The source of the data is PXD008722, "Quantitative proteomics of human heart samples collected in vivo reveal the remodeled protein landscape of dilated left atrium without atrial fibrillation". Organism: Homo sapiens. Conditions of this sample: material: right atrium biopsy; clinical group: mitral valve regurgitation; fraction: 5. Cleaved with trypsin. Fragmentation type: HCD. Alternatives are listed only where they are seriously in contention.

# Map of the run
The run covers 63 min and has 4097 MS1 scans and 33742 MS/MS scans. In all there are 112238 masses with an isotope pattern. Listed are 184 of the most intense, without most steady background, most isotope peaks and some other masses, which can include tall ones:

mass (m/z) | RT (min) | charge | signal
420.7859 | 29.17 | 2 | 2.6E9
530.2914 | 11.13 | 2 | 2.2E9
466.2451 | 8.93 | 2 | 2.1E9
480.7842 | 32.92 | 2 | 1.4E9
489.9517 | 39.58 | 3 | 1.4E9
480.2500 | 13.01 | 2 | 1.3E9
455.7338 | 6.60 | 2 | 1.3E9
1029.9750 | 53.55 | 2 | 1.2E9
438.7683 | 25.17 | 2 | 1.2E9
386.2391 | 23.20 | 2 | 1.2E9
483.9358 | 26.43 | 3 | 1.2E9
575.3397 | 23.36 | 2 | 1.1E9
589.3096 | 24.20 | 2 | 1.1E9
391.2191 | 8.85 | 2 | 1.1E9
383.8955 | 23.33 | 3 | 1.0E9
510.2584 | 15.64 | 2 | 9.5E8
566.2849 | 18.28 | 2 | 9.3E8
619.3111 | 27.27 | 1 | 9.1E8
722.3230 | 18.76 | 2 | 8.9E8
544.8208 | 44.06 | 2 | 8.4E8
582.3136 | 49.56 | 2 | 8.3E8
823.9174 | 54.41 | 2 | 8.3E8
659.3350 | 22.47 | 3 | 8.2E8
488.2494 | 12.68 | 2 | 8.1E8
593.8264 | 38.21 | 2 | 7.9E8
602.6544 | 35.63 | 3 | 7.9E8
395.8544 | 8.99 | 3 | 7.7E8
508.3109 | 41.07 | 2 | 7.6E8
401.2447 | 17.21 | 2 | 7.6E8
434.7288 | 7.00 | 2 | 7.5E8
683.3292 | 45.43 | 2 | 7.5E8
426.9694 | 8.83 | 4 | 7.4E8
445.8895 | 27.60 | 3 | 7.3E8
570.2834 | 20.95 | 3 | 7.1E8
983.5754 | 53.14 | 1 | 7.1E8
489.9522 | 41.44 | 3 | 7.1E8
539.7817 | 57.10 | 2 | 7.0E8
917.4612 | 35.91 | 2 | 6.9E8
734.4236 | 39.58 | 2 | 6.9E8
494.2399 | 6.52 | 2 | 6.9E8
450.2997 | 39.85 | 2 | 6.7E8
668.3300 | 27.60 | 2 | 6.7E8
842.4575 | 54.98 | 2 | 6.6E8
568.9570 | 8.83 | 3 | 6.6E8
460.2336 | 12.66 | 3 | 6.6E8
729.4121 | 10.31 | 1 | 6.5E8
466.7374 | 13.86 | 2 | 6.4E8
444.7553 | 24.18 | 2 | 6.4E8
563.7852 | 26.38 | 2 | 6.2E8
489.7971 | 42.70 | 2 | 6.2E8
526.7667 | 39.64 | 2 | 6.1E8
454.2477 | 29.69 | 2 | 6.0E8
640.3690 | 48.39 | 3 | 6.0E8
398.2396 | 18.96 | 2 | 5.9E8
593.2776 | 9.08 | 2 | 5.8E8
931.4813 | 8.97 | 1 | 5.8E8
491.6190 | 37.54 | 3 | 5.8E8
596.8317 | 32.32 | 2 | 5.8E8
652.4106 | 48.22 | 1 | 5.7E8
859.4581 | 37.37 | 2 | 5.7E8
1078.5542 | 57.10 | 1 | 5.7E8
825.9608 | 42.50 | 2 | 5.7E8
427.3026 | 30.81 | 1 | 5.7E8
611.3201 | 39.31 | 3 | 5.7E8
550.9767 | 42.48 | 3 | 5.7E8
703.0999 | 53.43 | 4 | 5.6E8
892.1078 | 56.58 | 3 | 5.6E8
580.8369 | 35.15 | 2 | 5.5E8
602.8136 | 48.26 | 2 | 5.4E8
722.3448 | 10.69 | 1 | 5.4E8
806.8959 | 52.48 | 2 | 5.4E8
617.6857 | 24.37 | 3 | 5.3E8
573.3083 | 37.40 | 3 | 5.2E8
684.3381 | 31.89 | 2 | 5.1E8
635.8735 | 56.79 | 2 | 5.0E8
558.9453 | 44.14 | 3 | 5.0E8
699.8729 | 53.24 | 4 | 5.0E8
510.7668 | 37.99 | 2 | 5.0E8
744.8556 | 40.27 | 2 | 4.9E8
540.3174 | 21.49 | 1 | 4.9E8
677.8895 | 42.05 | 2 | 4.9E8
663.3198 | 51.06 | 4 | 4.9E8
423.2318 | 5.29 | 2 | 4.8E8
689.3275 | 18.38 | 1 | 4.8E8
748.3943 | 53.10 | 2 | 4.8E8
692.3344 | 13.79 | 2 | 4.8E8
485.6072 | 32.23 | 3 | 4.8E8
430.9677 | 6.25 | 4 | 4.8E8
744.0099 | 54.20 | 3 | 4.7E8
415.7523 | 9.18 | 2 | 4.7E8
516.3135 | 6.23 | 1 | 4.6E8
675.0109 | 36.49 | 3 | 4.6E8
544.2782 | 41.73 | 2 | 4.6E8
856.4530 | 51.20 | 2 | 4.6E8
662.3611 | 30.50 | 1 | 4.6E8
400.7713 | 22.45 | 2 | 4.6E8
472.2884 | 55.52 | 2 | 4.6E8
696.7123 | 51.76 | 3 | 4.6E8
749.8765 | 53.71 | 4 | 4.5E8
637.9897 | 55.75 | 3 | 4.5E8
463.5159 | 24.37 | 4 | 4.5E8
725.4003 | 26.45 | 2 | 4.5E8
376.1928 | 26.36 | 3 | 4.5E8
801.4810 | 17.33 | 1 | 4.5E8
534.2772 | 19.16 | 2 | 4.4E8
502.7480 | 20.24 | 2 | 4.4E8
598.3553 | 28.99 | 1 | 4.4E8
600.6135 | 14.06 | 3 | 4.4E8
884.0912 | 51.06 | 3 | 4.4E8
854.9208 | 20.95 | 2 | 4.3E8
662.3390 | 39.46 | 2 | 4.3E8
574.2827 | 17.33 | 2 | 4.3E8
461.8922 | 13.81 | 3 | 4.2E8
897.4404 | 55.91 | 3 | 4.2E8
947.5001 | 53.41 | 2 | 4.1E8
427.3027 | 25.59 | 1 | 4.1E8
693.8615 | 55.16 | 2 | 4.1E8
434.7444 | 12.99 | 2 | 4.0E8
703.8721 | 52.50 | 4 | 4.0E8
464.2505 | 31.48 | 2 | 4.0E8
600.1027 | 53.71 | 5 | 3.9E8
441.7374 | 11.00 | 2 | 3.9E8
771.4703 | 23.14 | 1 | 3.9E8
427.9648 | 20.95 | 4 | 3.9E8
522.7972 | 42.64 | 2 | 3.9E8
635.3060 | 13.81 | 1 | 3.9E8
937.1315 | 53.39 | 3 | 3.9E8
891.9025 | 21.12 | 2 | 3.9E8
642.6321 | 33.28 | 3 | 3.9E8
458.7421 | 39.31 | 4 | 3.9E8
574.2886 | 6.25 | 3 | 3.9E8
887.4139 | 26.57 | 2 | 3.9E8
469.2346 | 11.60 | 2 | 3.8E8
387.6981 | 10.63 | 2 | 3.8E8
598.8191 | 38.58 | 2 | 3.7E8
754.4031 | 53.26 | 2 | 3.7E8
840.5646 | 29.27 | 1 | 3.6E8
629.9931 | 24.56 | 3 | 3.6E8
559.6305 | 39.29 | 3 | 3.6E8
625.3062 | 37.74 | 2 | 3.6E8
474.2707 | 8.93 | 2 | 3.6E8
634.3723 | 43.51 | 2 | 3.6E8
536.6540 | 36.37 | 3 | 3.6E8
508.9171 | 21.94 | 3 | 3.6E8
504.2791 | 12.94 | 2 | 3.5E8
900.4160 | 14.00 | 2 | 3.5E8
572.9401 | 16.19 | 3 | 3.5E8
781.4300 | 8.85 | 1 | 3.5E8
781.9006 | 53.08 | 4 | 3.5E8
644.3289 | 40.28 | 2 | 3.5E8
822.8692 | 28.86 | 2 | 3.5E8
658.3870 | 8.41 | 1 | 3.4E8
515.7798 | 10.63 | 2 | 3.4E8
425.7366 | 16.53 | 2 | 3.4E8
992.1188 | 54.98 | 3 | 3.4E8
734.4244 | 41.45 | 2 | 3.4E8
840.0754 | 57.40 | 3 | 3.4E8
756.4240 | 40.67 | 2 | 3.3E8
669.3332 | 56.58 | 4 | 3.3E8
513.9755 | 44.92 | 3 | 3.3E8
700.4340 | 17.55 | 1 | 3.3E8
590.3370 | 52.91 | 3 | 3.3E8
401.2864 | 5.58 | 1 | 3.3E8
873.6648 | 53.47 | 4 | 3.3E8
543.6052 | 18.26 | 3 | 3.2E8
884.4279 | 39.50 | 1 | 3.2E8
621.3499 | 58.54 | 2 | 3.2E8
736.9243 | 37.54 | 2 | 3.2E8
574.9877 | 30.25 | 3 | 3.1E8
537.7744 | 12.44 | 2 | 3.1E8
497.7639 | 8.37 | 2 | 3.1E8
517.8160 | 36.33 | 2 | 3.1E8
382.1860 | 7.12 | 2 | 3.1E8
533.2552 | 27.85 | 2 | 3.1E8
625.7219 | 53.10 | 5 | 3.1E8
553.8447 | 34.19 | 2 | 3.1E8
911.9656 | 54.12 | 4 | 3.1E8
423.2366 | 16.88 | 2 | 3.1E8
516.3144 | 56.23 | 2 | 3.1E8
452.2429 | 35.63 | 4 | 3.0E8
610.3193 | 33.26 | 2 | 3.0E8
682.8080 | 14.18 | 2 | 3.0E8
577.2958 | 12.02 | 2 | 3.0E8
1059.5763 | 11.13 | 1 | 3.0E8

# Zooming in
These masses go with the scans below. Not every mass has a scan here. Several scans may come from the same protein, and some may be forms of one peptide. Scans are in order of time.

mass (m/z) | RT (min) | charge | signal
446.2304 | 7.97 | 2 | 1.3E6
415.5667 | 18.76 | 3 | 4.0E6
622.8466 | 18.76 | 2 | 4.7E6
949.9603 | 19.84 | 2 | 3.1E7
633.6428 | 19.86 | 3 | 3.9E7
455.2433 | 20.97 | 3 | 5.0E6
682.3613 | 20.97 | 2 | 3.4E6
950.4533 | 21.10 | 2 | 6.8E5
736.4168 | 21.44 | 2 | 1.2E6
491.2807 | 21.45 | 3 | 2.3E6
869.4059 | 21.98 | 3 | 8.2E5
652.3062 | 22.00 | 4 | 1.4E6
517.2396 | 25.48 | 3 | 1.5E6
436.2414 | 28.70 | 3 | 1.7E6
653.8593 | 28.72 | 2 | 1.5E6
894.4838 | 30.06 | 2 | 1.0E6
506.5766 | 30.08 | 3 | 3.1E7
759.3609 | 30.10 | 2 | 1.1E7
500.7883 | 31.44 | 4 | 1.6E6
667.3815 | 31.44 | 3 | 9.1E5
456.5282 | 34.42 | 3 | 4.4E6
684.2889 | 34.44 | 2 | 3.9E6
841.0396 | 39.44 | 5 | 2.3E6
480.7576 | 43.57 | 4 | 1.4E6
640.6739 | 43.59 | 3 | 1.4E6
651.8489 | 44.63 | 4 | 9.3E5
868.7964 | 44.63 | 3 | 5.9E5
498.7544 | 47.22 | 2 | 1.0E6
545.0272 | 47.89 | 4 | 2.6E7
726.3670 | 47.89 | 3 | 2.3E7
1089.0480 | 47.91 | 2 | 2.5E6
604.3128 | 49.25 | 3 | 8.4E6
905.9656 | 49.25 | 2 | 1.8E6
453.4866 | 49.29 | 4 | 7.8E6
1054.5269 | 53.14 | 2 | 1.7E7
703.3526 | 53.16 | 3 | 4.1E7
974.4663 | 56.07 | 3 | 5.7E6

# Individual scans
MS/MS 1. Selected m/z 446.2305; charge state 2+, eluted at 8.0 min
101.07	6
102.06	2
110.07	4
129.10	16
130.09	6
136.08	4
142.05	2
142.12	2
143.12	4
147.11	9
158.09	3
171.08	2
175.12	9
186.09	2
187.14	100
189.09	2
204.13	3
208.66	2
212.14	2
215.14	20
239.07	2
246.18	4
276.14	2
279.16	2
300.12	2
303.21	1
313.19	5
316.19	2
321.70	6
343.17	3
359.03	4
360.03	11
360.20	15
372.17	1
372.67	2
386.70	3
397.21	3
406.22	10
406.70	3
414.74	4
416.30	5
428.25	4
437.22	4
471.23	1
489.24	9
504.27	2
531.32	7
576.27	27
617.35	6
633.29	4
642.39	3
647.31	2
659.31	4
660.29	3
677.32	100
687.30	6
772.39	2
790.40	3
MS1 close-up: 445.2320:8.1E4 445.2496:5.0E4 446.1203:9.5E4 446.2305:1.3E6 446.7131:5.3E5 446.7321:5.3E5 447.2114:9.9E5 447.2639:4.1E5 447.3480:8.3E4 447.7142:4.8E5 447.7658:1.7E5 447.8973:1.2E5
Top candidate: TLTSEGQR, 0.99
Fragment assignments:
ion	m/z
y1	175.12
y3	360.20
y4	489.24
y5	576.27
y6	677.32
y7	790.40
b2	215.14
b3	316.19
y1-NH3	158.09
y3-NH3	343.17
y4-H2O	471.23
y6-H2O	659.31
y6-NH3	660.29
y7-H2O	772.39
y7-H2O++	386.70
a2	187.14
precursor-H2O++	437.22
int TS-H2O	171.08
int GQ	186.09
int TS	189.09
imm. Q	101.07
imm. E	102.06

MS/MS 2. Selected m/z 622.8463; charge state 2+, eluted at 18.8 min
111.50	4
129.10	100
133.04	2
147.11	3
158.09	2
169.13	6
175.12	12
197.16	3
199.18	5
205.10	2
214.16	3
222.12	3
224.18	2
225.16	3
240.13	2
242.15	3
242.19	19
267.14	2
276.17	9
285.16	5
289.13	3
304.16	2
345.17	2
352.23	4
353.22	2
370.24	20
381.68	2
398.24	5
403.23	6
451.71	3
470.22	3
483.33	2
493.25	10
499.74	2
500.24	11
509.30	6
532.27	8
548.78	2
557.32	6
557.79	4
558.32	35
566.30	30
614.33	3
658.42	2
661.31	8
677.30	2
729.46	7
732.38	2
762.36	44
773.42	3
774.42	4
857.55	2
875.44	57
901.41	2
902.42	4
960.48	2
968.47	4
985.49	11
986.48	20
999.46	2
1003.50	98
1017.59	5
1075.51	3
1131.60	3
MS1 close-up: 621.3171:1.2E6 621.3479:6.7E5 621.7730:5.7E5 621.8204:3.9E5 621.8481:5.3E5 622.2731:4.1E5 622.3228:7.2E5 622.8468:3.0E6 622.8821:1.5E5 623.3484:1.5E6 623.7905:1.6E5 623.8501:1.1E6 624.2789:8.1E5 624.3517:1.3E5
Top candidate: IKQITEEVER, 0.99
Fragment assignments:
ion	m/z
y1	175.12
y2	304.16
y3	403.23
y4	532.27
y5	661.31
y6	762.36
y6++	381.68
y7	875.44
y8	1003.50
y9	1131.60
y9++	566.30
b2	242.19
b3	370.24
b4	483.33
y1-NH3	158.09
y8-H2O	985.49
y8-NH3	986.48
y8-H2O++	493.25
y9-NH3++	557.79
b2-H2O	224.18
b2-NH3	225.16
b3-H2O	352.23
b3-NH3	353.22
precursor-NH3++	614.33
int QI-CO	214.16
int QI	242.15

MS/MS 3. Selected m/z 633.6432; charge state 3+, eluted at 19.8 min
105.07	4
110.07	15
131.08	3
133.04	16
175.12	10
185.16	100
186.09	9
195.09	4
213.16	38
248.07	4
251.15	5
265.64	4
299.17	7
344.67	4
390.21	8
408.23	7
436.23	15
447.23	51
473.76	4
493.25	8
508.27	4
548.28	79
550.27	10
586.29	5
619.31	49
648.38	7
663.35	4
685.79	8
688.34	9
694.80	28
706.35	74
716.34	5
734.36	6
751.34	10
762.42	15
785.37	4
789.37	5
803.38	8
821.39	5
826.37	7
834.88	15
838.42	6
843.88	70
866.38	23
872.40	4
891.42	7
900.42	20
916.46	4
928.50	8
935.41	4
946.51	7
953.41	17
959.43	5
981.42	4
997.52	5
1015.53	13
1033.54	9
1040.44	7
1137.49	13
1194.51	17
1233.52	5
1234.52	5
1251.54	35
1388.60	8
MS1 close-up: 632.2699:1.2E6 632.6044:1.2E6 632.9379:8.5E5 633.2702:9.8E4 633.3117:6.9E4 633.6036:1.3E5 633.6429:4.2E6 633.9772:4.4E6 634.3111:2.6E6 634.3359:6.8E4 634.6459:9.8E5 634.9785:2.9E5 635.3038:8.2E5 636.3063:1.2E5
Top candidate: VLGQLHGGPSSC(cam)SATGTNR, 0.99
Fragment assignments:
ion	m/z
y1	175.12
y3	390.21
y4	447.23
y5	548.28
y6	619.31
y7	706.35
y8	866.38
y9	953.41
y10	1040.44
y11	1137.49
y12	1194.51
y13	1251.54
y14	1388.60
y14++	694.80
y15++	751.34
y17++	843.88
y18++	900.42
b2	213.16
b6	648.38
b8	762.42
b10	946.51
b10++	473.76
b11	1033.54
y5-H2O++	265.64
y7-H2O	688.34
y7-H2O++	344.67
y9-H2O	935.41
y13-H2O	1233.52
y14-H2O++	685.79
y17-H2O++	834.88
y18-H2O++	891.42
b10-H2O	928.50
b11-H2O	1015.53
b11-H2O++	508.27
a2	185.16
int GQ	186.09
int HG	195.09
int SC(cam)	248.07
int LH	251.15
int LGQ	299.17
int GQLH	436.23
imm. H	110.07
imm. C(cam)	133.04
y13-H2O iso1	1234.52

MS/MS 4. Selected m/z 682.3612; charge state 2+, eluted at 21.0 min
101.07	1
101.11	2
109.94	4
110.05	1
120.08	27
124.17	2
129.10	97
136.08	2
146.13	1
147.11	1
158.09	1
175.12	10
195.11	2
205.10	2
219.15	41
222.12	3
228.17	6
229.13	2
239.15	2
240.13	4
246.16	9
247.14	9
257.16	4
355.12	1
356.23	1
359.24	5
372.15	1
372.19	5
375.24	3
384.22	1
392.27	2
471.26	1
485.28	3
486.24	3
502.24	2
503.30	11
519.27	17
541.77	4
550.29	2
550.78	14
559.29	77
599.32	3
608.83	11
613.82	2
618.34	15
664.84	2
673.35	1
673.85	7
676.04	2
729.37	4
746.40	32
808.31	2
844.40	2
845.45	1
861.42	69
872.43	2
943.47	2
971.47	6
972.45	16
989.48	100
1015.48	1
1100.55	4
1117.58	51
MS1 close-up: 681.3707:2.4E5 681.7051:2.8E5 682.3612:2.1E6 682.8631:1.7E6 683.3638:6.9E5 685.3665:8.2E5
Top candidate: FVKQDQVC(cam)IAR, 0.99
Fragment assignments:
ion	m/z
y1	175.12
y2	246.16
y3	359.24
y4	519.27
y7	861.42
y8	989.48
y9	1117.58
y9++	559.29
y10++	608.83
b2	247.14
b3	375.24
b4	503.30
b7	845.45
y1-NH3	158.09
y4-NH3	502.24
y7-NH3	844.40
y8-H2O	971.47
y8-NH3	972.45
y8-H2O++	486.24
y9-H2O++	550.29
b4-H2O	485.28
b9-H2O	1100.55
b9-H2O++	550.78
a2	219.15
precursor-H2O++	673.35
precursor-NH3++	673.85
int VK	228.17
int KQ	257.16
int VKQ	356.23
int QDQ	372.15
int KQD	372.19
int VKQD	471.26
imm. Q	101.07
imm. K	101.11
imm. F	120.08

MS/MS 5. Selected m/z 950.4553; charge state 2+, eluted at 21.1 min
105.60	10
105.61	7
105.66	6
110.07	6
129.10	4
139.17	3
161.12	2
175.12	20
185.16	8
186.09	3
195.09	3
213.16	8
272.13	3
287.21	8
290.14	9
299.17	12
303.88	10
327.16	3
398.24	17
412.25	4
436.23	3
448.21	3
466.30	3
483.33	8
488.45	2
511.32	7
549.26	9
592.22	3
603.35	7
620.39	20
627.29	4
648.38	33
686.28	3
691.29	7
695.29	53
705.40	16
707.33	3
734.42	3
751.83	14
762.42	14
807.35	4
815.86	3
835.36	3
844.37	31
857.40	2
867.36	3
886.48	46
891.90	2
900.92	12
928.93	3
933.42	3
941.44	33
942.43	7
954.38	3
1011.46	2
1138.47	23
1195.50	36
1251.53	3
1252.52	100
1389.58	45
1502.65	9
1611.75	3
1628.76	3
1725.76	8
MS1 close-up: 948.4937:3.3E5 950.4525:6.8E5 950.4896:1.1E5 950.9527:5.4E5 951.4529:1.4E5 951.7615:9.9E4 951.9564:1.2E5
Relative to scan 3, the neutral mass is about 0.99 Da heavier. The peaks in common include scan 3's b2, b6, b8 and y1. Shifted by that mass: scan 3's y4 to 448.21, y5 to 549.26, y7 to 707.33, y8 to 867.36, y9 to 954.38.
Top candidate: VLGQLHGGPSSC(cam)SATGTN(deam)R, 0.98
Fragment assignments:
ion	m/z
y1	175.12
y2	290.14
y4	448.21
y5	549.26
y7	707.33
y8	867.36
y9	954.38
y11	1138.47
y12	1195.50
y13	1252.52
y14	1389.58
y14++	695.29
y15	1502.65
y15++	751.83
y16++	815.86
y17++	844.37
y18++	900.92
b2	213.16
b4	398.24
b5	511.32
b6	648.38
b7	705.40
b8	762.42
b18	1725.76
y2-H2O	272.13
y14-H2O++	686.28
y16-NH3++	807.35
y17-H2O++	835.36
y18-H2O++	891.90
a2	185.16
a5	483.33
a6	620.39
precursor-H2O++	941.44
int GQ	186.09
int HG	195.09
int LGQ	299.17
int LGQL	412.25
int GQLH	436.23
imm. H	110.07

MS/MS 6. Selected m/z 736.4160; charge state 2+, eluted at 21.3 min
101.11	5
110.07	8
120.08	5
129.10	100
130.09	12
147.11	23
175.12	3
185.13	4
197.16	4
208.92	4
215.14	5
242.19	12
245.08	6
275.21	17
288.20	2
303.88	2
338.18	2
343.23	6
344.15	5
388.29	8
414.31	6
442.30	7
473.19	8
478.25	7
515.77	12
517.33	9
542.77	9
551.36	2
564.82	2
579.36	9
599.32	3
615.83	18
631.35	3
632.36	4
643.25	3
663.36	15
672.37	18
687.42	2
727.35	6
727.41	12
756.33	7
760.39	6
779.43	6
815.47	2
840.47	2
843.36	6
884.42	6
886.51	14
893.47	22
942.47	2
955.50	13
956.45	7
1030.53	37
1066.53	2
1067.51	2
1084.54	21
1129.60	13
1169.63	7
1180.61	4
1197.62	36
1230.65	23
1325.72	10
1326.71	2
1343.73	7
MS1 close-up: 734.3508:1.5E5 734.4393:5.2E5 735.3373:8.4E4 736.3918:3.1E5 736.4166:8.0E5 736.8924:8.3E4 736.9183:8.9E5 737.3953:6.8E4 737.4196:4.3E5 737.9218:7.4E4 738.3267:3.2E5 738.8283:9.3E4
Top candidate: KLTVHNFDELKK, 0.99
Fragment assignments:
ion	m/z
y1	147.11
y2	275.21
y3	388.29
y4	517.33
y5	632.36
y6	779.43
y7	893.47
y8	1030.53
y8++	515.77
y9	1129.60
y10	1230.65
y10++	615.83
y11	1343.73
y11++	672.37
b2	242.19
b3	343.23
b4	442.30
b5	579.36
b7	840.47
b8	955.50
b8++	478.25
b9	1084.54
b9++	542.77
b10	1197.62
b10++	599.32
b11	1325.72
b11++	663.36
y1-H2O	129.10
y1-NH3	130.09
y11-NH3	1326.71
b9-H2O	1066.53
b9-NH3	1067.51
a1	101.11
a4	414.31
a5	551.36
a10	1169.63
precursor-H2O++	727.41
int LT	215.14
int DE	245.08
int TVH	338.18
imm. H	110.07
imm. F	120.08

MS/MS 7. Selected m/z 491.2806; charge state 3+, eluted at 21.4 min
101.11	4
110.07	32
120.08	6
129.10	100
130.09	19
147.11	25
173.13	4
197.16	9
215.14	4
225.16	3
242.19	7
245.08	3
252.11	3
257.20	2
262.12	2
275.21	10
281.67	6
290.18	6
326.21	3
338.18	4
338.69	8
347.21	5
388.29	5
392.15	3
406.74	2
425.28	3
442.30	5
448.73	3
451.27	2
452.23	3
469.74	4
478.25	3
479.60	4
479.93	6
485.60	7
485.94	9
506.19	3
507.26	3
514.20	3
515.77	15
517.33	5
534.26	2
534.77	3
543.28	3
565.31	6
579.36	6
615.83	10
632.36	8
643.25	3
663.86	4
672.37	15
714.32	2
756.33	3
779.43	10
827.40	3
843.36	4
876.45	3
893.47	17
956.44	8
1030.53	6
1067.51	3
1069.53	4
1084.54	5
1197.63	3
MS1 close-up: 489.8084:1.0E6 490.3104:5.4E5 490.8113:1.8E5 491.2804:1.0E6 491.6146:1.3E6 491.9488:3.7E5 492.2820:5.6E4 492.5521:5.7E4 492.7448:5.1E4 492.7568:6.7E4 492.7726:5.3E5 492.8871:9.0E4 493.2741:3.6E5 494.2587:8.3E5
The same neutral mass as scan 6, at another charge and at about the same time. Shared peaks include that scan's y4, y5, y6, y7, y8, y8++, y10++ and y11++.
Top candidate: KLTVHNFDELKK, 0.99
Fragment assignments:
ion	m/z
y1	147.11
y2	275.21
y3	388.29
y4	517.33
y5	632.36
y6	779.43
y7	893.47
y8	1030.53
y8++	515.77
y9++	565.31
y10++	615.83
y11++	672.37
b2	242.19
b4	442.30
b5	579.36
b5++	290.18
b6++	347.21
b8++	478.25
b9	1084.54
b10	1197.63
y1-H2O	129.10
y1-NH3	130.09
y2-H2O	257.20
y7-NH3	876.45
y8-NH3++	507.26
y11-NH3++	663.86
b2-NH3	225.16
b3-NH3	326.21
b4-NH3	425.28
b5-NH3++	281.67
b6-NH3++	338.69
b8-NH3++	469.74
b9-NH3	1067.51
b9-NH3++	534.26
a1	101.11
precursor-NH3+++	485.60
int LT	215.14
int DE	245.08
int HN	252.11
int NF	262.12
int TVH	338.18
int FDE	392.15
int LTVH	451.27
int TVHN	452.23
int NFDE	506.19
int HNFD	514.20
imm. H	110.07
imm. F	120.08
precursor-NH3+++ iso1	485.94
b9-NH3++ iso1	534.77

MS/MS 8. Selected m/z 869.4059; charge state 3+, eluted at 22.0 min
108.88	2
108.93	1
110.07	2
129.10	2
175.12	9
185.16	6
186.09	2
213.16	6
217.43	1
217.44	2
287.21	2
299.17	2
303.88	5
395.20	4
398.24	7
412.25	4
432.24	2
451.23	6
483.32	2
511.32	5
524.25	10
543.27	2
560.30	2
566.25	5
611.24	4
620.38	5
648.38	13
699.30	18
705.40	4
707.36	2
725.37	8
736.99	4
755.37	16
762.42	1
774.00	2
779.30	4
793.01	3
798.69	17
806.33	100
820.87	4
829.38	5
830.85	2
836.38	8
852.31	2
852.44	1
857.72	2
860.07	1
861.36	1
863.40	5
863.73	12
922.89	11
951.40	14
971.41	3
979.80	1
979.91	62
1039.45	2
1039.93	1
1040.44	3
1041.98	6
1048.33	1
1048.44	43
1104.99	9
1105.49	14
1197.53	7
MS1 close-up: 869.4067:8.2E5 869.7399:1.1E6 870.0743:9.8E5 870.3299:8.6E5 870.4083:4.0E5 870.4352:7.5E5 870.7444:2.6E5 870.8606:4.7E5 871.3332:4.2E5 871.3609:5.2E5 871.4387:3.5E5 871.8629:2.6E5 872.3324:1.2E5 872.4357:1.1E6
Against scan 5, the neutral mass is about 706.30 Da heavier. Shared peaks include that scan's b2, b4, b5, b6, b7, b8 and y1. Shifted by that mass, divided by the ion's charge: that scan's y14++ to 1048.44 (y20++ here), y15++ to 1104.99 (y21++ here), y17++ to 1197.53 (y23++ here).
Top candidate: VLGQLHGGPSSC(cam)SATGTNRSDQ(deam)YGR, 0.90
Fragment assignments:
ion	m/z
y1	175.12
y3	395.20
y4	524.25
y15++	830.85
y17++	922.89
y18++	951.40
y19++	979.91
y20++	1048.44
y21++	1104.99
y23++	1197.53
y23+++	798.69
y24+++	836.38
b2	213.16
b4	398.24
b5	511.32
b6	648.38
b7	705.40
b8	762.42
b21++	1041.98
y19-NH3++	971.41
y20-H2O++	1039.45
y20-NH3++	1039.93
a2	185.16
a6	620.38
precursor-H2O+++	863.40
precursor-NH3+++	863.73
int GQ	186.09
int LGQ	299.17
int LGQL	412.25
imm. H	110.07
y20-NH3++ iso1	1040.44
y21++ iso1	1105.49

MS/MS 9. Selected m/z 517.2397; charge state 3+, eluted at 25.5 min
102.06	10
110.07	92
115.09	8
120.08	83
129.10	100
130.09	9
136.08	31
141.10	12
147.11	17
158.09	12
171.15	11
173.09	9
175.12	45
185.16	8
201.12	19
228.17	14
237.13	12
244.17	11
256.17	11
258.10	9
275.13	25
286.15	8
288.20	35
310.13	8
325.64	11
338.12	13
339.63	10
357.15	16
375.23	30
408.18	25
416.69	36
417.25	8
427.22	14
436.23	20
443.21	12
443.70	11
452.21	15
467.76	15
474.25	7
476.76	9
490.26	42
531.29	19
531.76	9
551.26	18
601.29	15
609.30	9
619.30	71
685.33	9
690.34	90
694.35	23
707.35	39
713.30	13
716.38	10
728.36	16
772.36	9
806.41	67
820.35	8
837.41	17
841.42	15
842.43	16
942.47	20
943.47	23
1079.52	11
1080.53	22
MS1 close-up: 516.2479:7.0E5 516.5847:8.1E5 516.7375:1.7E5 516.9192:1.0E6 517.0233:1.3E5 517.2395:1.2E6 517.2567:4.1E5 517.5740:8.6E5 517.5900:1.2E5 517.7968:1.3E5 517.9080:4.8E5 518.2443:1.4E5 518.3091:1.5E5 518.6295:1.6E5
Top candidate: HKW(diox)NDFAEDSLR, 0.80 / something else, 0.20
Fragment assignments:
ion	m/z
y1	175.12
y2	288.20
y3	375.23
y4	490.26
y5	619.30
y6	690.34
y7	837.41
b5	713.30
b5++	357.15
y1-NH3	158.09
y5-H2O	601.29
imm. E	102.06
imm. H	110.07
imm. F	120.08

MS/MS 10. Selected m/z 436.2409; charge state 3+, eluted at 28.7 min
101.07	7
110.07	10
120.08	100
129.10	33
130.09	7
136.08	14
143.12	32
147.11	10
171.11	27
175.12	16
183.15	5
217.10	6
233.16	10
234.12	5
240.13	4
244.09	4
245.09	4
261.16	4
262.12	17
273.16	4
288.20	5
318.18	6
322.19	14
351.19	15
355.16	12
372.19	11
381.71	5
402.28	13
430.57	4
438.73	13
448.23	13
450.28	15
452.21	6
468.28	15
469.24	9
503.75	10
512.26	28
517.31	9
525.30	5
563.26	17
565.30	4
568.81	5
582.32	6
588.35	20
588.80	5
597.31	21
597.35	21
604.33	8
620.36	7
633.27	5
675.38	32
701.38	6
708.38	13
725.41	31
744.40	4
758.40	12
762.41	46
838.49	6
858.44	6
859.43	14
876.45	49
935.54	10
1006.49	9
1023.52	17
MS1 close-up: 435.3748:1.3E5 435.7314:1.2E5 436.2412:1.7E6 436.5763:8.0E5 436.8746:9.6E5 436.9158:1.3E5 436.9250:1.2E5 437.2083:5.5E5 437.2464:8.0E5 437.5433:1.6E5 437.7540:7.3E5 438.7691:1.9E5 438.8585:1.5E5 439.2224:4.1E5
Top candidate: IGLFNSSADRVK, 0.99
Fragment assignments:
ion	m/z
y1	147.11
y3	402.28
y4	517.31
y5	588.35
y6	675.38
y7	762.41
y7++	381.71
y8	876.45
y8++	438.73
y9	1023.52
y9++	512.26
y10++	568.81
y11++	597.31
b2	171.11
y1-H2O	129.10
y1-NH3	130.09
y7-H2O	744.40
y8-H2O	858.44
y8-NH3	859.43
y9-NH3	1006.49
y9-NH3++	503.75
y11-NH3++	588.80
a2	143.12
int LF-CO	233.16
int FN-CO	234.12
int LF	261.16
int FN	262.12
int GLF	318.18
imm. F	120.08

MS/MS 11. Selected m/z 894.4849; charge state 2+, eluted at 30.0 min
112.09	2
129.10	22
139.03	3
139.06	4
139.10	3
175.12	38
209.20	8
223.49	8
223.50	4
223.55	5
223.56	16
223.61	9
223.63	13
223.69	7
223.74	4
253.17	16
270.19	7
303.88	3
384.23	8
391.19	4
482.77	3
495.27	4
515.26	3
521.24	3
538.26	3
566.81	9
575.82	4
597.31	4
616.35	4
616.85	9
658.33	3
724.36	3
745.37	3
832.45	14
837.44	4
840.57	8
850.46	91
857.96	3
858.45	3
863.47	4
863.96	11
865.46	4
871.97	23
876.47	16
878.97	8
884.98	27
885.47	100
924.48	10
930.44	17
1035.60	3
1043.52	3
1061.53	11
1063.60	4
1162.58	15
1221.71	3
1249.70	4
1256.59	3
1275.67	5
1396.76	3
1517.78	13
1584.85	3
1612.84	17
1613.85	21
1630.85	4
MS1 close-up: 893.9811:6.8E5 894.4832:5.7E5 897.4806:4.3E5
Top candidate: LRNQITHTVSVFSER via the M+1 peak, 0.99
Fragment assignments:
ion	m/z
y1	175.12
y3	391.19
y4	538.26
y6	724.36
y8	924.48
y9	1061.53
y10	1162.58
y11	1275.67
y13	1517.78
y14++	837.44
b2	270.19
b3	384.23
b8++	482.77
b9	1063.60
b10++	575.82
b11	1249.70
b12	1396.76
b14	1612.84
y4-NH3	521.24
y9-H2O	1043.52
b2-NH3	253.17
b4-NH3	495.27
b10-H2O++	566.81
b11-H2O++	616.35
a9	1035.60
a11	1221.71
a14	1584.85
precursor-H2O++	884.98
precursor-NH3++	885.47
imm. R-NH3	112.09
b11-H2O++ iso1	616.85
b14 iso1	1613.85

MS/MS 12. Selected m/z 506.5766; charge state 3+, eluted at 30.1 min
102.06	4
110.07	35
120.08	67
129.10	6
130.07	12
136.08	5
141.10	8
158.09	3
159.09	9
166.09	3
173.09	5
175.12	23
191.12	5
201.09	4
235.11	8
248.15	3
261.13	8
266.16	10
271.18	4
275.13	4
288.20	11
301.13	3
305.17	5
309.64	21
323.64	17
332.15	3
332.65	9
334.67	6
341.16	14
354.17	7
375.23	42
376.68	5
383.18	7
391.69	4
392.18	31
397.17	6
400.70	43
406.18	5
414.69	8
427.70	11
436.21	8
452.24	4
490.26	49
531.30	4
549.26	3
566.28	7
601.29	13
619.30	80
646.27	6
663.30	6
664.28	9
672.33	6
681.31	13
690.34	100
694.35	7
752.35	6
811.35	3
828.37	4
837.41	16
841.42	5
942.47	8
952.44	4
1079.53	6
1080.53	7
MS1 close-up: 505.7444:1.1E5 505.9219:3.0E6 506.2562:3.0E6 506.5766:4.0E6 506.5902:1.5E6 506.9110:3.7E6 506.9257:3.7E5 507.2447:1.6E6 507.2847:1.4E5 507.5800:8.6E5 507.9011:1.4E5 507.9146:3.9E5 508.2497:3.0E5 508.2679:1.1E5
Top candidate: HKWNDFAEDSLR, 0.99
Fragment assignments:
ion	m/z
y1	175.12
y2	288.20
y3	375.23
y4	490.26
y5	619.30
y6	690.34
y7	837.41
y8	952.44
b2	266.16
b3	452.24
b4	566.28
b5	681.31
b5++	341.16
b6	828.37
b6++	414.69
y1-NH3	158.09
y2-NH3	271.18
y5-H2O	601.29
y6-H2O	672.33
b2-H2O	248.15
b4-NH3	549.26
b5-H2O	663.30
b5-NH3	664.28
b5-H2O++	332.15
b5-NH3++	332.65
b6-NH3	811.35
b6-NH3++	406.18
int AE-CO	173.09
int AE	201.09
int WN	301.13
imm. E	102.06
imm. H	110.07
imm. F	120.08
imm. W	159.09

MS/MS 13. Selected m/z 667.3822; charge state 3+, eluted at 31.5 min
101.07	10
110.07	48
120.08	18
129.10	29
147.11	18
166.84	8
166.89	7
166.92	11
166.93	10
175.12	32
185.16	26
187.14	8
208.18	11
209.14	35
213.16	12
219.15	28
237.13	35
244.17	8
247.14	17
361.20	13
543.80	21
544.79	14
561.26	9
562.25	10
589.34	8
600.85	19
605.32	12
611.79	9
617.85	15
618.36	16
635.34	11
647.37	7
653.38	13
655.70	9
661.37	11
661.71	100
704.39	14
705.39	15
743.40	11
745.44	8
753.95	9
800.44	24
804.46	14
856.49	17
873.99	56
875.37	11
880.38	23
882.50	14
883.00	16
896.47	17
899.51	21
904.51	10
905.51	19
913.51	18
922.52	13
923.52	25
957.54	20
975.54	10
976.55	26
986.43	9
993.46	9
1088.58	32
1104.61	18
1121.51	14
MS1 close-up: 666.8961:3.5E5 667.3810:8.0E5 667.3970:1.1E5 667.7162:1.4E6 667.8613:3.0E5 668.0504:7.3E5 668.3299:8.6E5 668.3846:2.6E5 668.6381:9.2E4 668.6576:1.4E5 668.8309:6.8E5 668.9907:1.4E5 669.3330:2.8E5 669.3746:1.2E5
Top candidate: HVQELRPIARPNPGFLR, 0.90
Fragment assignments:
ion	m/z
y1	175.12
y5	589.34
y7	800.44
y13++	753.95
y15++	882.50
b2	237.13
b10++	600.85
b16++	913.51
y13-NH3++	745.44
y15-NH3++	873.99
y16-NH3++	923.52
b16-H2O++	904.51
a2	209.14
precursor-H2O+++	661.37
precursor-NH3+++	661.71
imm. Q	101.07
imm. H	110.07
imm. F	120.08
y15++ iso1	883.00
Probably mixed in: FVMTIENPAGKK, charge 2, m/z 667.86; its peaks: y1 147.11, b2 247.14, y7 743.40, y8 856.49, y9 957.54, y10 1088.58

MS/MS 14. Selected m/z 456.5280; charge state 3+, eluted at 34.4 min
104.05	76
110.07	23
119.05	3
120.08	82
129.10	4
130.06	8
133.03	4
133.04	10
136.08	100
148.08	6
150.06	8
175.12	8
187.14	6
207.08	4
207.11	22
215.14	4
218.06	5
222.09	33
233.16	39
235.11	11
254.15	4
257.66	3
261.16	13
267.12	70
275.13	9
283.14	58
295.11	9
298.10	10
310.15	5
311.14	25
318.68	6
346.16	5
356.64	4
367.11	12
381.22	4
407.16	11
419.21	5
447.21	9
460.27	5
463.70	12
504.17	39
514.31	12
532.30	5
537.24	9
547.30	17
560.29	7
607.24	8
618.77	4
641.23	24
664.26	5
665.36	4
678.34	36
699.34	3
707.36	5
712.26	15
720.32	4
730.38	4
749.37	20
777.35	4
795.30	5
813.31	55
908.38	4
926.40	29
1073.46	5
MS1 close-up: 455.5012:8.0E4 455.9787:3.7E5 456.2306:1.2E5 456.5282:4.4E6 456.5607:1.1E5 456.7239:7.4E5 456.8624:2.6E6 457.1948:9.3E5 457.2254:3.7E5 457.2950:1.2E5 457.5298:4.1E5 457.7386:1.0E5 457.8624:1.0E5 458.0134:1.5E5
Top candidate: MYFLTAHHC(cam)GM, 0.99
Fragment assignments:
ion	m/z
y1	150.06
y2	207.08
y3	367.11
y4	504.17
y5	641.23
y6	712.26
y6++	356.64
y7	813.31
y7++	407.16
y8	926.40
y8++	463.70
y9	1073.46
y9++	537.24
y10++	618.77
b2	295.11
y7-H2O	795.30
y8-H2O	908.38
a2	267.12
int LT-CO	187.14
int LT	215.14
int C(cam)G	218.06
int FL-CO	233.16
int FL	261.16
int HH	275.13
int YF-CO	283.14
int HC(cam)	298.10
int TAH	310.15
int YF	311.14
int AHH	346.16
int TAHH	447.21
imm. M	104.05
imm. H	110.07
imm. F	120.08
imm. C(cam)	133.04
imm. Y	136.08

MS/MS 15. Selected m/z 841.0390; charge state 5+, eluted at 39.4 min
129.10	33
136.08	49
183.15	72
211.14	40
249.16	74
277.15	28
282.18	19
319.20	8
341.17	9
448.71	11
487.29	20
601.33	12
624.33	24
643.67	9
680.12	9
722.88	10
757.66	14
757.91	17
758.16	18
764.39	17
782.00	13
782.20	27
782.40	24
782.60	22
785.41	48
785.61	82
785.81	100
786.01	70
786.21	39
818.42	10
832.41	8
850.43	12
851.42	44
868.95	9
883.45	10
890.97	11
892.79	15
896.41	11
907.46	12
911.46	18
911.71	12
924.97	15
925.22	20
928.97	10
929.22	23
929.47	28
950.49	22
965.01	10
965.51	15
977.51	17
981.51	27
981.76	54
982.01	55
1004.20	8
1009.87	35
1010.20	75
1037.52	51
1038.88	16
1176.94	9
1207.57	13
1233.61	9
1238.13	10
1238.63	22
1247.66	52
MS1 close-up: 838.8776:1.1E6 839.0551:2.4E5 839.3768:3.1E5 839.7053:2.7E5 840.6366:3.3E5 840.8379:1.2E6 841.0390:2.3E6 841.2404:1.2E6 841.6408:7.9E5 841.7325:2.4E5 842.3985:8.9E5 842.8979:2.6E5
Top candidate: LYPIANGNNQSPVDIKTSETKHDTSLKPISVSYNPATAK via the M+2 peak, 0.60 / LYPIAN(deam)GNNQSPVDIKTSETKHDTSLKPISVSYNPATAK via the M+1 peak, 0.20 / something else, 0.20
Fragment assignments under the best match:
ion	m/z
y3	319.20
y6	601.33
y7	764.39
y8	851.42
y9	950.49
y10	1037.52
y12	1247.66
y12++	624.33
y18++	965.01
y18+++	643.67
y23++	1238.13
y27+++	977.51
y28+++	1009.87
y29+++	1038.88
y37^5	785.41
b2	277.15
b4	487.29
y1-H2O	129.10
a2	249.16
int PIA	282.18
imm. Y	136.08
y37^5 iso1	785.61
y37^5 iso2	785.81
y37^5 iso3	786.01
y18++ iso1	965.51
y28+++ iso1	1010.20
y23++ iso1	1238.63

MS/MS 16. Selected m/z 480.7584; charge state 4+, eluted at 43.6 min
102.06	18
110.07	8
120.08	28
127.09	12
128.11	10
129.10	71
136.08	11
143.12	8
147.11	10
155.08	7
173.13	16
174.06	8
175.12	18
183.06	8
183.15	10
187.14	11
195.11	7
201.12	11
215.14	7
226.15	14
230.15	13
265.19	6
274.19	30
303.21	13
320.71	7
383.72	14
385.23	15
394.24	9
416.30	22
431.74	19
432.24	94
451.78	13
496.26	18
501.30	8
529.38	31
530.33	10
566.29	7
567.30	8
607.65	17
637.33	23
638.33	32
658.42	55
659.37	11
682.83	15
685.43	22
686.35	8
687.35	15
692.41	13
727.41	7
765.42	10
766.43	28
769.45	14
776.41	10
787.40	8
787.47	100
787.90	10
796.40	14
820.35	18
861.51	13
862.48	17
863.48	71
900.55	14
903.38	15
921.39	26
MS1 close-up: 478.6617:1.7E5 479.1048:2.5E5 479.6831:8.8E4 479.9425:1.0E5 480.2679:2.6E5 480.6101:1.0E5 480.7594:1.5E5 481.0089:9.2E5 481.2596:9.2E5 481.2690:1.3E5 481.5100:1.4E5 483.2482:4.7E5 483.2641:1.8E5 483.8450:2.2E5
Top candidate: VTKEQW(diox)DTIEELIRK, 0.85 / something else, 0.15
Fragment assignments:
ion	m/z
y1	147.11
y2	303.21
y3	416.30
y4	529.38
y4++	265.19
y5	658.42
y6	787.47
y6++	394.24
y7	900.55
y8++	501.30
y12++	796.40
y14+++	607.65
b2	201.12
y1-H2O	129.10
y5-H2O++	320.71
y6-H2O	769.45
y6-H2O++	385.23
y12-H2O++	787.40
a2	173.13
imm. E	102.06
y12-H2O++ iso1	787.90

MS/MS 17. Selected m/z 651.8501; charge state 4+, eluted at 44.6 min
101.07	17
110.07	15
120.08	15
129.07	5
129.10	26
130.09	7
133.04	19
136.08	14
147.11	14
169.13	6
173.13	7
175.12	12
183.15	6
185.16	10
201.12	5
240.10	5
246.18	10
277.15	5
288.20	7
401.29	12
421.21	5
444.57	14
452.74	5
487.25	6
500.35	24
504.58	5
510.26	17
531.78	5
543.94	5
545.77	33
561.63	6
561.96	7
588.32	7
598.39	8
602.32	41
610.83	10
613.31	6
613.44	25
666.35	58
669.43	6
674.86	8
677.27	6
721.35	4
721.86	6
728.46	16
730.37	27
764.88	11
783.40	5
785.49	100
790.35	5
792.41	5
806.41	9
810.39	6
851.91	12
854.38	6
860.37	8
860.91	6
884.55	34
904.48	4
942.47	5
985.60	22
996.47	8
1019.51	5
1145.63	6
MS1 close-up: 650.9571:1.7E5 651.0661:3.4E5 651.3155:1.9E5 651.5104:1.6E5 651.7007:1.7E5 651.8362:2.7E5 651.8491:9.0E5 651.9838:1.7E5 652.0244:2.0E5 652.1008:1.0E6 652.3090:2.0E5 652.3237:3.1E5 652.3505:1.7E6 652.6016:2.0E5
Top candidate: RKTYFAHDALQQC(cam)TVGDIVLLR, 0.99
Fragment assignments:
ion	m/z
y1	175.12
y2	288.20
y3	401.29
y4	500.35
y5	613.44
y6	728.46
y7	785.49
y8	884.55
y9	985.60
y10	1145.63
b7	904.48
b7++	452.74
b8	1019.51
b8++	510.26
b9++	545.77
b10++	602.32
b11++	666.35
b11+++	444.57
b12++	730.37
b12+++	487.25
b13++	810.39
b14++	860.91
b17++	996.47
b12-NH3++	721.86
b14-H2O++	851.91
int TV-CO	173.13
int TV	201.12
imm. Q	101.07
imm. H	110.07
imm. F	120.08
imm. C(cam)	133.04
imm. Y	136.08

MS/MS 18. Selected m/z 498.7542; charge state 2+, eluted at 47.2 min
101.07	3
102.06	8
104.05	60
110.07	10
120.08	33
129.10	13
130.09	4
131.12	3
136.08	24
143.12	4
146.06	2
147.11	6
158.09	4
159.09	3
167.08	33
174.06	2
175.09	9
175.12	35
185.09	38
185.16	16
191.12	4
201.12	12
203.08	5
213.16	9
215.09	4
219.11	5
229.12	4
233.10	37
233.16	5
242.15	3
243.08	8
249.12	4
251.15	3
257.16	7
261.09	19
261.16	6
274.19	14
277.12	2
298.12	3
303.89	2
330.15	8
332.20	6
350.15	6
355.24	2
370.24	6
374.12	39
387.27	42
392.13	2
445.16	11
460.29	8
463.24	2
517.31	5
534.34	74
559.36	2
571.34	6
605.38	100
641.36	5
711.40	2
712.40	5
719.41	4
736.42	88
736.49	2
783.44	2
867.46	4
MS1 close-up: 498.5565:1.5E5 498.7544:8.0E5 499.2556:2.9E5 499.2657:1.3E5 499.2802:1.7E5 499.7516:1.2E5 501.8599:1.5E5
Top candidate: EMMAFLVR, 0.99
Fragment assignments:
ion	m/z
y1	175.12
y2	274.19
y3	387.27
y4	534.34
y5	605.38
y6	736.42
y7	867.46
b2	261.09
b3	392.13
y1-NH3	158.09
y2-NH3	257.16
y3-NH3	370.24
y4-NH3	517.31
b2-H2O	243.08
b3-H2O	374.12
b4-H2O	445.16
a1	102.06
a2	233.10
int MA-CO	175.09
int LV-CO	185.16
int AF-CO	191.12
int MA	203.08
int LV	213.16
int AF	219.11
int FL-CO	233.16
int FL	261.16
int AFL	332.20
int MAF	350.15
int MAFL	463.24
imm. M	104.05
imm. F	120.08

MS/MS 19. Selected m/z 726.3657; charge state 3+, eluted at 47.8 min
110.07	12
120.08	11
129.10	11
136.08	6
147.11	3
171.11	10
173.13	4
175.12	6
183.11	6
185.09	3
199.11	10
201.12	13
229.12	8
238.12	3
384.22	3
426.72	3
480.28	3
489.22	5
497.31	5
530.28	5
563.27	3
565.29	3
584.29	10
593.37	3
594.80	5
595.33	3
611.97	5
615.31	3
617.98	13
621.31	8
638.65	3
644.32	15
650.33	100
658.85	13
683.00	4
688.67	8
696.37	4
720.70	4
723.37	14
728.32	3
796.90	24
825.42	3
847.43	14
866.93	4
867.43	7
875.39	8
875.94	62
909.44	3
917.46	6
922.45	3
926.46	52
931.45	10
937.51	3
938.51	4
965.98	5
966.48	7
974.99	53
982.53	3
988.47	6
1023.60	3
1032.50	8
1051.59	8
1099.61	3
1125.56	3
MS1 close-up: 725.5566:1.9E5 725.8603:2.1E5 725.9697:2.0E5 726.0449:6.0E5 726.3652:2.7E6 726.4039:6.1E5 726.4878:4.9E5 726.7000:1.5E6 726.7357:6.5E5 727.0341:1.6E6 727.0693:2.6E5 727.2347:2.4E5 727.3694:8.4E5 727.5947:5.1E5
Top candidate: LDPTGTFEKEMIGRIPC(cam)GR, 0.99
Fragment assignments:
ion	m/z
y1	175.12
y4	489.22
y9++	530.28
y10++	594.80
y11++	658.85
y12++	723.37
y13++	796.90
y14++	847.43
y15++	875.94
y16++	926.46
y16+++	617.98
y17++	974.99
y17+++	650.33
y18++	1032.50
y18+++	688.67
b2	229.12
y15-H2O++	866.93
y15-NH3++	867.43
y16-H2O++	917.46
y17-H2O++	965.98
y17-NH3++	966.48
a2	201.12
int IG	171.11
int PT	199.11
imm. F	120.08

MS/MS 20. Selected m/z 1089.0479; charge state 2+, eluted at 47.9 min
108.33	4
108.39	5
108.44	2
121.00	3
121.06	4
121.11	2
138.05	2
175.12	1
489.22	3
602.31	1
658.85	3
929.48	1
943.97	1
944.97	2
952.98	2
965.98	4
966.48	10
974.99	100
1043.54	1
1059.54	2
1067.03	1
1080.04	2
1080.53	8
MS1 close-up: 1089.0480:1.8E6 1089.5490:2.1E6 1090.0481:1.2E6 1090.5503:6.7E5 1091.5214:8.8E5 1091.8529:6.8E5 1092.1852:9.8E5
Same neutral mass as scan 19, at another charge and at about the same time. The peaks in common include that scan's y1, y4, y11++ and y17++.
Top candidate: LDPTGTFEKEMIGRIPC(cam)GR, 0.90
Fragment assignments:
ion	m/z
y1	175.12
y4	489.22
y5	602.31
y11++	658.85
y17++	974.99
y17-H2O++	965.98
y17-NH3++	966.48
precursor-H2O++	1080.04
precursor-NH3++	1080.53

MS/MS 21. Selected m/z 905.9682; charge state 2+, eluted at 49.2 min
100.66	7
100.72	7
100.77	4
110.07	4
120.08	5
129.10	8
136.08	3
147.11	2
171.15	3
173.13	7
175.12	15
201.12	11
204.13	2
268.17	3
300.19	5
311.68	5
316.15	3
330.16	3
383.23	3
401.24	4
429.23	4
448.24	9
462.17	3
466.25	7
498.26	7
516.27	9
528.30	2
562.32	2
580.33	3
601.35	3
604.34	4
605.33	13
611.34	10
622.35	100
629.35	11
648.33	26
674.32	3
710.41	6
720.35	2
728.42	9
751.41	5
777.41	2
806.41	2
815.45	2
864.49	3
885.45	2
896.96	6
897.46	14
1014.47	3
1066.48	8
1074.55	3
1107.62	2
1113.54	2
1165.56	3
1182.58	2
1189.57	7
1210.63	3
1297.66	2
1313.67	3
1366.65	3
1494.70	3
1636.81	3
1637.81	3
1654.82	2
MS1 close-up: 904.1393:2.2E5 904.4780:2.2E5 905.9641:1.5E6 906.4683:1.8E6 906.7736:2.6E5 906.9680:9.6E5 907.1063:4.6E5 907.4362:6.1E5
Top candidate: SIVTDLVSQMDPHGRR, 0.99
Fragment assignments:
ion	m/z
y1	175.12
y5	622.35
y10	1182.58
y11++	648.33
b2	201.12
b3	300.19
b4	401.24
b5	516.27
b6	629.35
b7	728.42
b8	815.45
b10	1074.55
b11	1189.57
b15	1636.81
y5-NH3	605.33
y6-NH3	720.35
y9-NH3	1066.48
y10-NH3	1165.56
y13-NH3	1494.70
b4-H2O	383.23
b5-H2O	498.26
b6-H2O	611.34
b7-H2O	710.41
a2	173.13
a6	601.35
precursor-H2O++	896.96
precursor-NH3++	897.46
int VTD	316.15
int TDL	330.16
int IVTD	429.23
int PHGR	448.24
int SQMD	462.17
imm. H	110.07
b15 iso1	1637.81

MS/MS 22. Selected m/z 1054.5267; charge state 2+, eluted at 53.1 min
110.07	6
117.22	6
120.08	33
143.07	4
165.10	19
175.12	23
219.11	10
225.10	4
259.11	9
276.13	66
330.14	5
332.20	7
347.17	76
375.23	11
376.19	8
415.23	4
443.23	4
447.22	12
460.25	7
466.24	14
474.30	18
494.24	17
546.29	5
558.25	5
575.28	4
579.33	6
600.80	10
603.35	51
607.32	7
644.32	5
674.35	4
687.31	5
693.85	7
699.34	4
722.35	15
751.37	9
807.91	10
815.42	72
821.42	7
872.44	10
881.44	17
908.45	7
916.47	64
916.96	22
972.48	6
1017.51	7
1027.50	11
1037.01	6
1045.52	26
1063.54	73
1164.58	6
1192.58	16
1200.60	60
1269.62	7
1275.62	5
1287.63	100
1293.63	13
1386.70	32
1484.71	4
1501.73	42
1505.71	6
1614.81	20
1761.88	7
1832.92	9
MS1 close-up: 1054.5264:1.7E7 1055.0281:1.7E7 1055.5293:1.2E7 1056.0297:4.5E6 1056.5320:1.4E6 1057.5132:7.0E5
Top candidate: FQAFLDVSHFTPDEVTVR, 0.99
Fragment assignments:
ion	m/z
y1	175.12
y3	375.23
y4	474.30
y5	603.35
y7	815.42
y8	916.47
y9	1063.54
y10	1200.60
y10++	600.80
y11	1287.63
y11++	644.32
y12	1386.70
y12++	693.85
y13	1501.73
y13++	751.37
y14	1614.81
y14++	807.91
y15	1761.88
y15++	881.44
y16	1832.92
y16++	916.96
b2	276.13
b3	347.17
b4	494.24
b5	607.32
b6	722.35
b7	821.42
b8	908.45
b9	1045.52
b10	1192.58
b11	1293.63
b13	1505.71
y11-H2O	1269.62
y13-NH3	1484.71
y15-H2O++	872.44
y17-NH3++	972.48
b2-NH3	259.11
b3-NH3	330.14
b9-H2O	1027.50
b11-H2O	1275.62
a4	466.24
a5	579.33
a9	1017.51
a10	1164.58
int AF	219.11
int SH	225.10
int AFL	332.20
int FLD	376.19
int AFLD	447.22
int QAFL	460.25
imm. H	110.07
imm. F	120.08

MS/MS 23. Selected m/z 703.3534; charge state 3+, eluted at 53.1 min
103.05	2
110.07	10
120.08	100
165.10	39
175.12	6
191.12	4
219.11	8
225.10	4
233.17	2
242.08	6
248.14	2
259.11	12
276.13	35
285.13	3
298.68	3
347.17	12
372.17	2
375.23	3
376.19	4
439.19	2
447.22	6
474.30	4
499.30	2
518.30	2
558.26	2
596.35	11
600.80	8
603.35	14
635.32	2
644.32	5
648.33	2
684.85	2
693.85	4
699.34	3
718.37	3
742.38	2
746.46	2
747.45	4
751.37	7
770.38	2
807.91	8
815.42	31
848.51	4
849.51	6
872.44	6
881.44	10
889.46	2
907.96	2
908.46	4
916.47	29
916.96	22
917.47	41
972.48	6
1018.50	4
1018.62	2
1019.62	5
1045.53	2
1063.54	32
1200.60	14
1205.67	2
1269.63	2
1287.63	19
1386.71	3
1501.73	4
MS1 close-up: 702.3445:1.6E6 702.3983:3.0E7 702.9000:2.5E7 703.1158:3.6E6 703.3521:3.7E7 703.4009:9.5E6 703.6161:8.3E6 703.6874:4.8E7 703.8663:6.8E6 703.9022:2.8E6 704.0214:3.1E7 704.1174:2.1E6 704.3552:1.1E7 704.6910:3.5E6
Same neutral mass as scan 22, in a different charge state and at about the same time. Recurring here: scan 22's y11++, y12, y12++, y13, y13++, y14++, y15++ and y16++.
Top candidate: FQAFLDVSHFTPDEVTVR, 0.99
Fragment assignments:
ion	m/z
y1	175.12
y3	375.23
y4	474.30
y5	603.35
y6	718.37
y7	815.42
y8	916.47
y9	1063.54
y10	1200.60
y10++	600.80
y11	1287.63
y11++	644.32
y12	1386.71
y12++	693.85
y13	1501.73
y13++	751.37
y14++	807.91
y15++	881.44
y16++	916.96
b2	276.13
b3	347.17
y11-H2O	1269.63
y11-H2O++	635.32
y12-H2O++	684.85
y15-H2O++	872.44
y16-H2O++	907.96
y17-NH3++	972.48
b2-NH3	259.11
a2	248.14
int AF-CO	191.12
int AF	219.11
int SH	225.10
int HF	285.13
int SHF	372.17
int FLD	376.19
int DVSH	439.19
int AFLD	447.22
imm. H	110.07
imm. F	120.08
y16-H2O++ iso1	908.46
y16++ iso1	917.47

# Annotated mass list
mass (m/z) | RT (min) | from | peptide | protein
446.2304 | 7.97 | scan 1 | TLTSEGQR | EOGT
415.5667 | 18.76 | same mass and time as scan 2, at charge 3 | IKQITEEVER | MFN2
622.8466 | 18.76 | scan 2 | IKQITEEVER | MFN2
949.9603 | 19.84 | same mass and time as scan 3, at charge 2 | VLGQLHGGPSSC(cam)SATGTNR | Protease 1 (P15636) of Achromobacter lyticus, a contaminant
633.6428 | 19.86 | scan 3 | VLGQLHGGPSSC(cam)SATGTNR | Protease 1 (P15636) of Achromobacter lyticus, a contaminant
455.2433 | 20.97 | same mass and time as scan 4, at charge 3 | FVKQDQVC(cam)IAR | GSPT1 (or a close relative)
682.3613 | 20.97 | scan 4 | FVKQDQVC(cam)IAR | GSPT1 (or a close relative)
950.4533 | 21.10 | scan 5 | VLGQLHGGPSSC(cam)SATGTN(deam)R | Protease 1 (P15636) of Achromobacter lyticus, a contaminant
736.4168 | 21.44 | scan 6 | KLTVHNFDELKK | COL6A6
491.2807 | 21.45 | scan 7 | KLTVHNFDELKK | COL6A6
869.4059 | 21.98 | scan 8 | VLGQLHGGPSSC(cam)SATGTNRSDQ(deam)YGR | Protease 1 (P15636) of Achromobacter lyticus, a contaminant
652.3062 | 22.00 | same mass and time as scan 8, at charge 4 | VLGQLHGGPSSC(cam)SATGTNRSDQ(deam)YGR | Protease 1 (P15636) of Achromobacter lyticus, a contaminant
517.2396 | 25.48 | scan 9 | HKW(diox)NDFAEDSLR (uncertain) | OPA1, if the peptide is right
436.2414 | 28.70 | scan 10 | IGLFNSSADRVK | GYS1
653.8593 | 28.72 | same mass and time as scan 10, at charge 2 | IGLFNSSADRVK | GYS1
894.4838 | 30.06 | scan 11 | LRNQITHTVSVFSER via the M+1 peak | COL6A6
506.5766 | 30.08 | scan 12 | HKWNDFAEDSLR | OPA1
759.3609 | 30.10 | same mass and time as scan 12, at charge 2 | HKWNDFAEDSLR | OPA1
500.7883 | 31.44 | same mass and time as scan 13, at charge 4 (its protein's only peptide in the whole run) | HVQELRPIARPNPGFLR | SSH3 (rests on one peptide)
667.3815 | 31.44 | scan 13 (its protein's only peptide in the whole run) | HVQELRPIARPNPGFLR | SSH3 (rests on one peptide)
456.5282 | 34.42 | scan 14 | MYFLTAHHC(cam)GM | Protease 1 (P15636) of Achromobacter lyticus, a contaminant
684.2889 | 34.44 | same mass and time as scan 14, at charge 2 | MYFLTAHHC(cam)GM | Protease 1 (P15636) of Achromobacter lyticus, a contaminant
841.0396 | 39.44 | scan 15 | LYPIANGNNQSPVDIKTSETKHDTSLKPISVSYNPATAK via the M+2 peak (uncertain) | CA1, if the peptide is right
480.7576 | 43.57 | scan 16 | VTKEQW(diox)DTIEELIRK | DECR1
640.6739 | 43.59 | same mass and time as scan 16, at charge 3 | VTKEQW(diox)DTIEELIRK | DECR1
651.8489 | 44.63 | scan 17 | RKTYFAHDALQQC(cam)TVGDIVLLR | MRPS17
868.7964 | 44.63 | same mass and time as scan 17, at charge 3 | RKTYFAHDALQQC(cam)TVGDIVLLR | MRPS17
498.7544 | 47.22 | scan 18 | EMMAFLVR | COL6A6
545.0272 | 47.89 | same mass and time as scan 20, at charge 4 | LDPTGTFEKEMIGRIPC(cam)GR | DECR1
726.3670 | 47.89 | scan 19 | LDPTGTFEKEMIGRIPC(cam)GR | DECR1
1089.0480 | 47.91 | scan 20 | LDPTGTFEKEMIGRIPC(cam)GR | DECR1
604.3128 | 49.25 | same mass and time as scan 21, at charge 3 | SIVTDLVSQMDPHGRR | OPA1
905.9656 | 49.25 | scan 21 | SIVTDLVSQMDPHGRR | OPA1
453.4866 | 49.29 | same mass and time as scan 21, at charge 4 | SIVTDLVSQMDPHGRR | OPA1
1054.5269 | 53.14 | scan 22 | FQAFLDVSHFTPDEVTVR | HSPB2
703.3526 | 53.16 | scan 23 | FQAFLDVSHFTPDEVTVR | HSPB2
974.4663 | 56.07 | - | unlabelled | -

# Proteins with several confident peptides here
- Scans 3, 5, 8 and 14: 3 peptides of Protease 1 (P15636, Achromobacter lyticus), a common contaminant. These scans cover residues 255-265 and 410-434 of its 653 residues.
- Scans 6, 7, 11 and 18: 3 peptides of Collagen alpha-6(VI) chain (COL6A6, A6NMZ7). These scans cover residues 407-421, 1155-1166 and 1778-1785 of its 2263 residues.
- Scans 12 and 21: 2 peptides of Dynamin-like GTPase OPA1, mitochondrial (OPA1, O60313). These scans cover residues 446-461 and 712-723 of its 960 residues. Scan 9 may belong here too.
- Scans 16, 19 and 20: 2 peptides of 2,4-dienoyl-CoA reductase [(3E)-enoyl-CoA-producing], mitochondrial (DECR1, Q16698). These scans cover residues 252-270 and 317-331 of its 335 residues.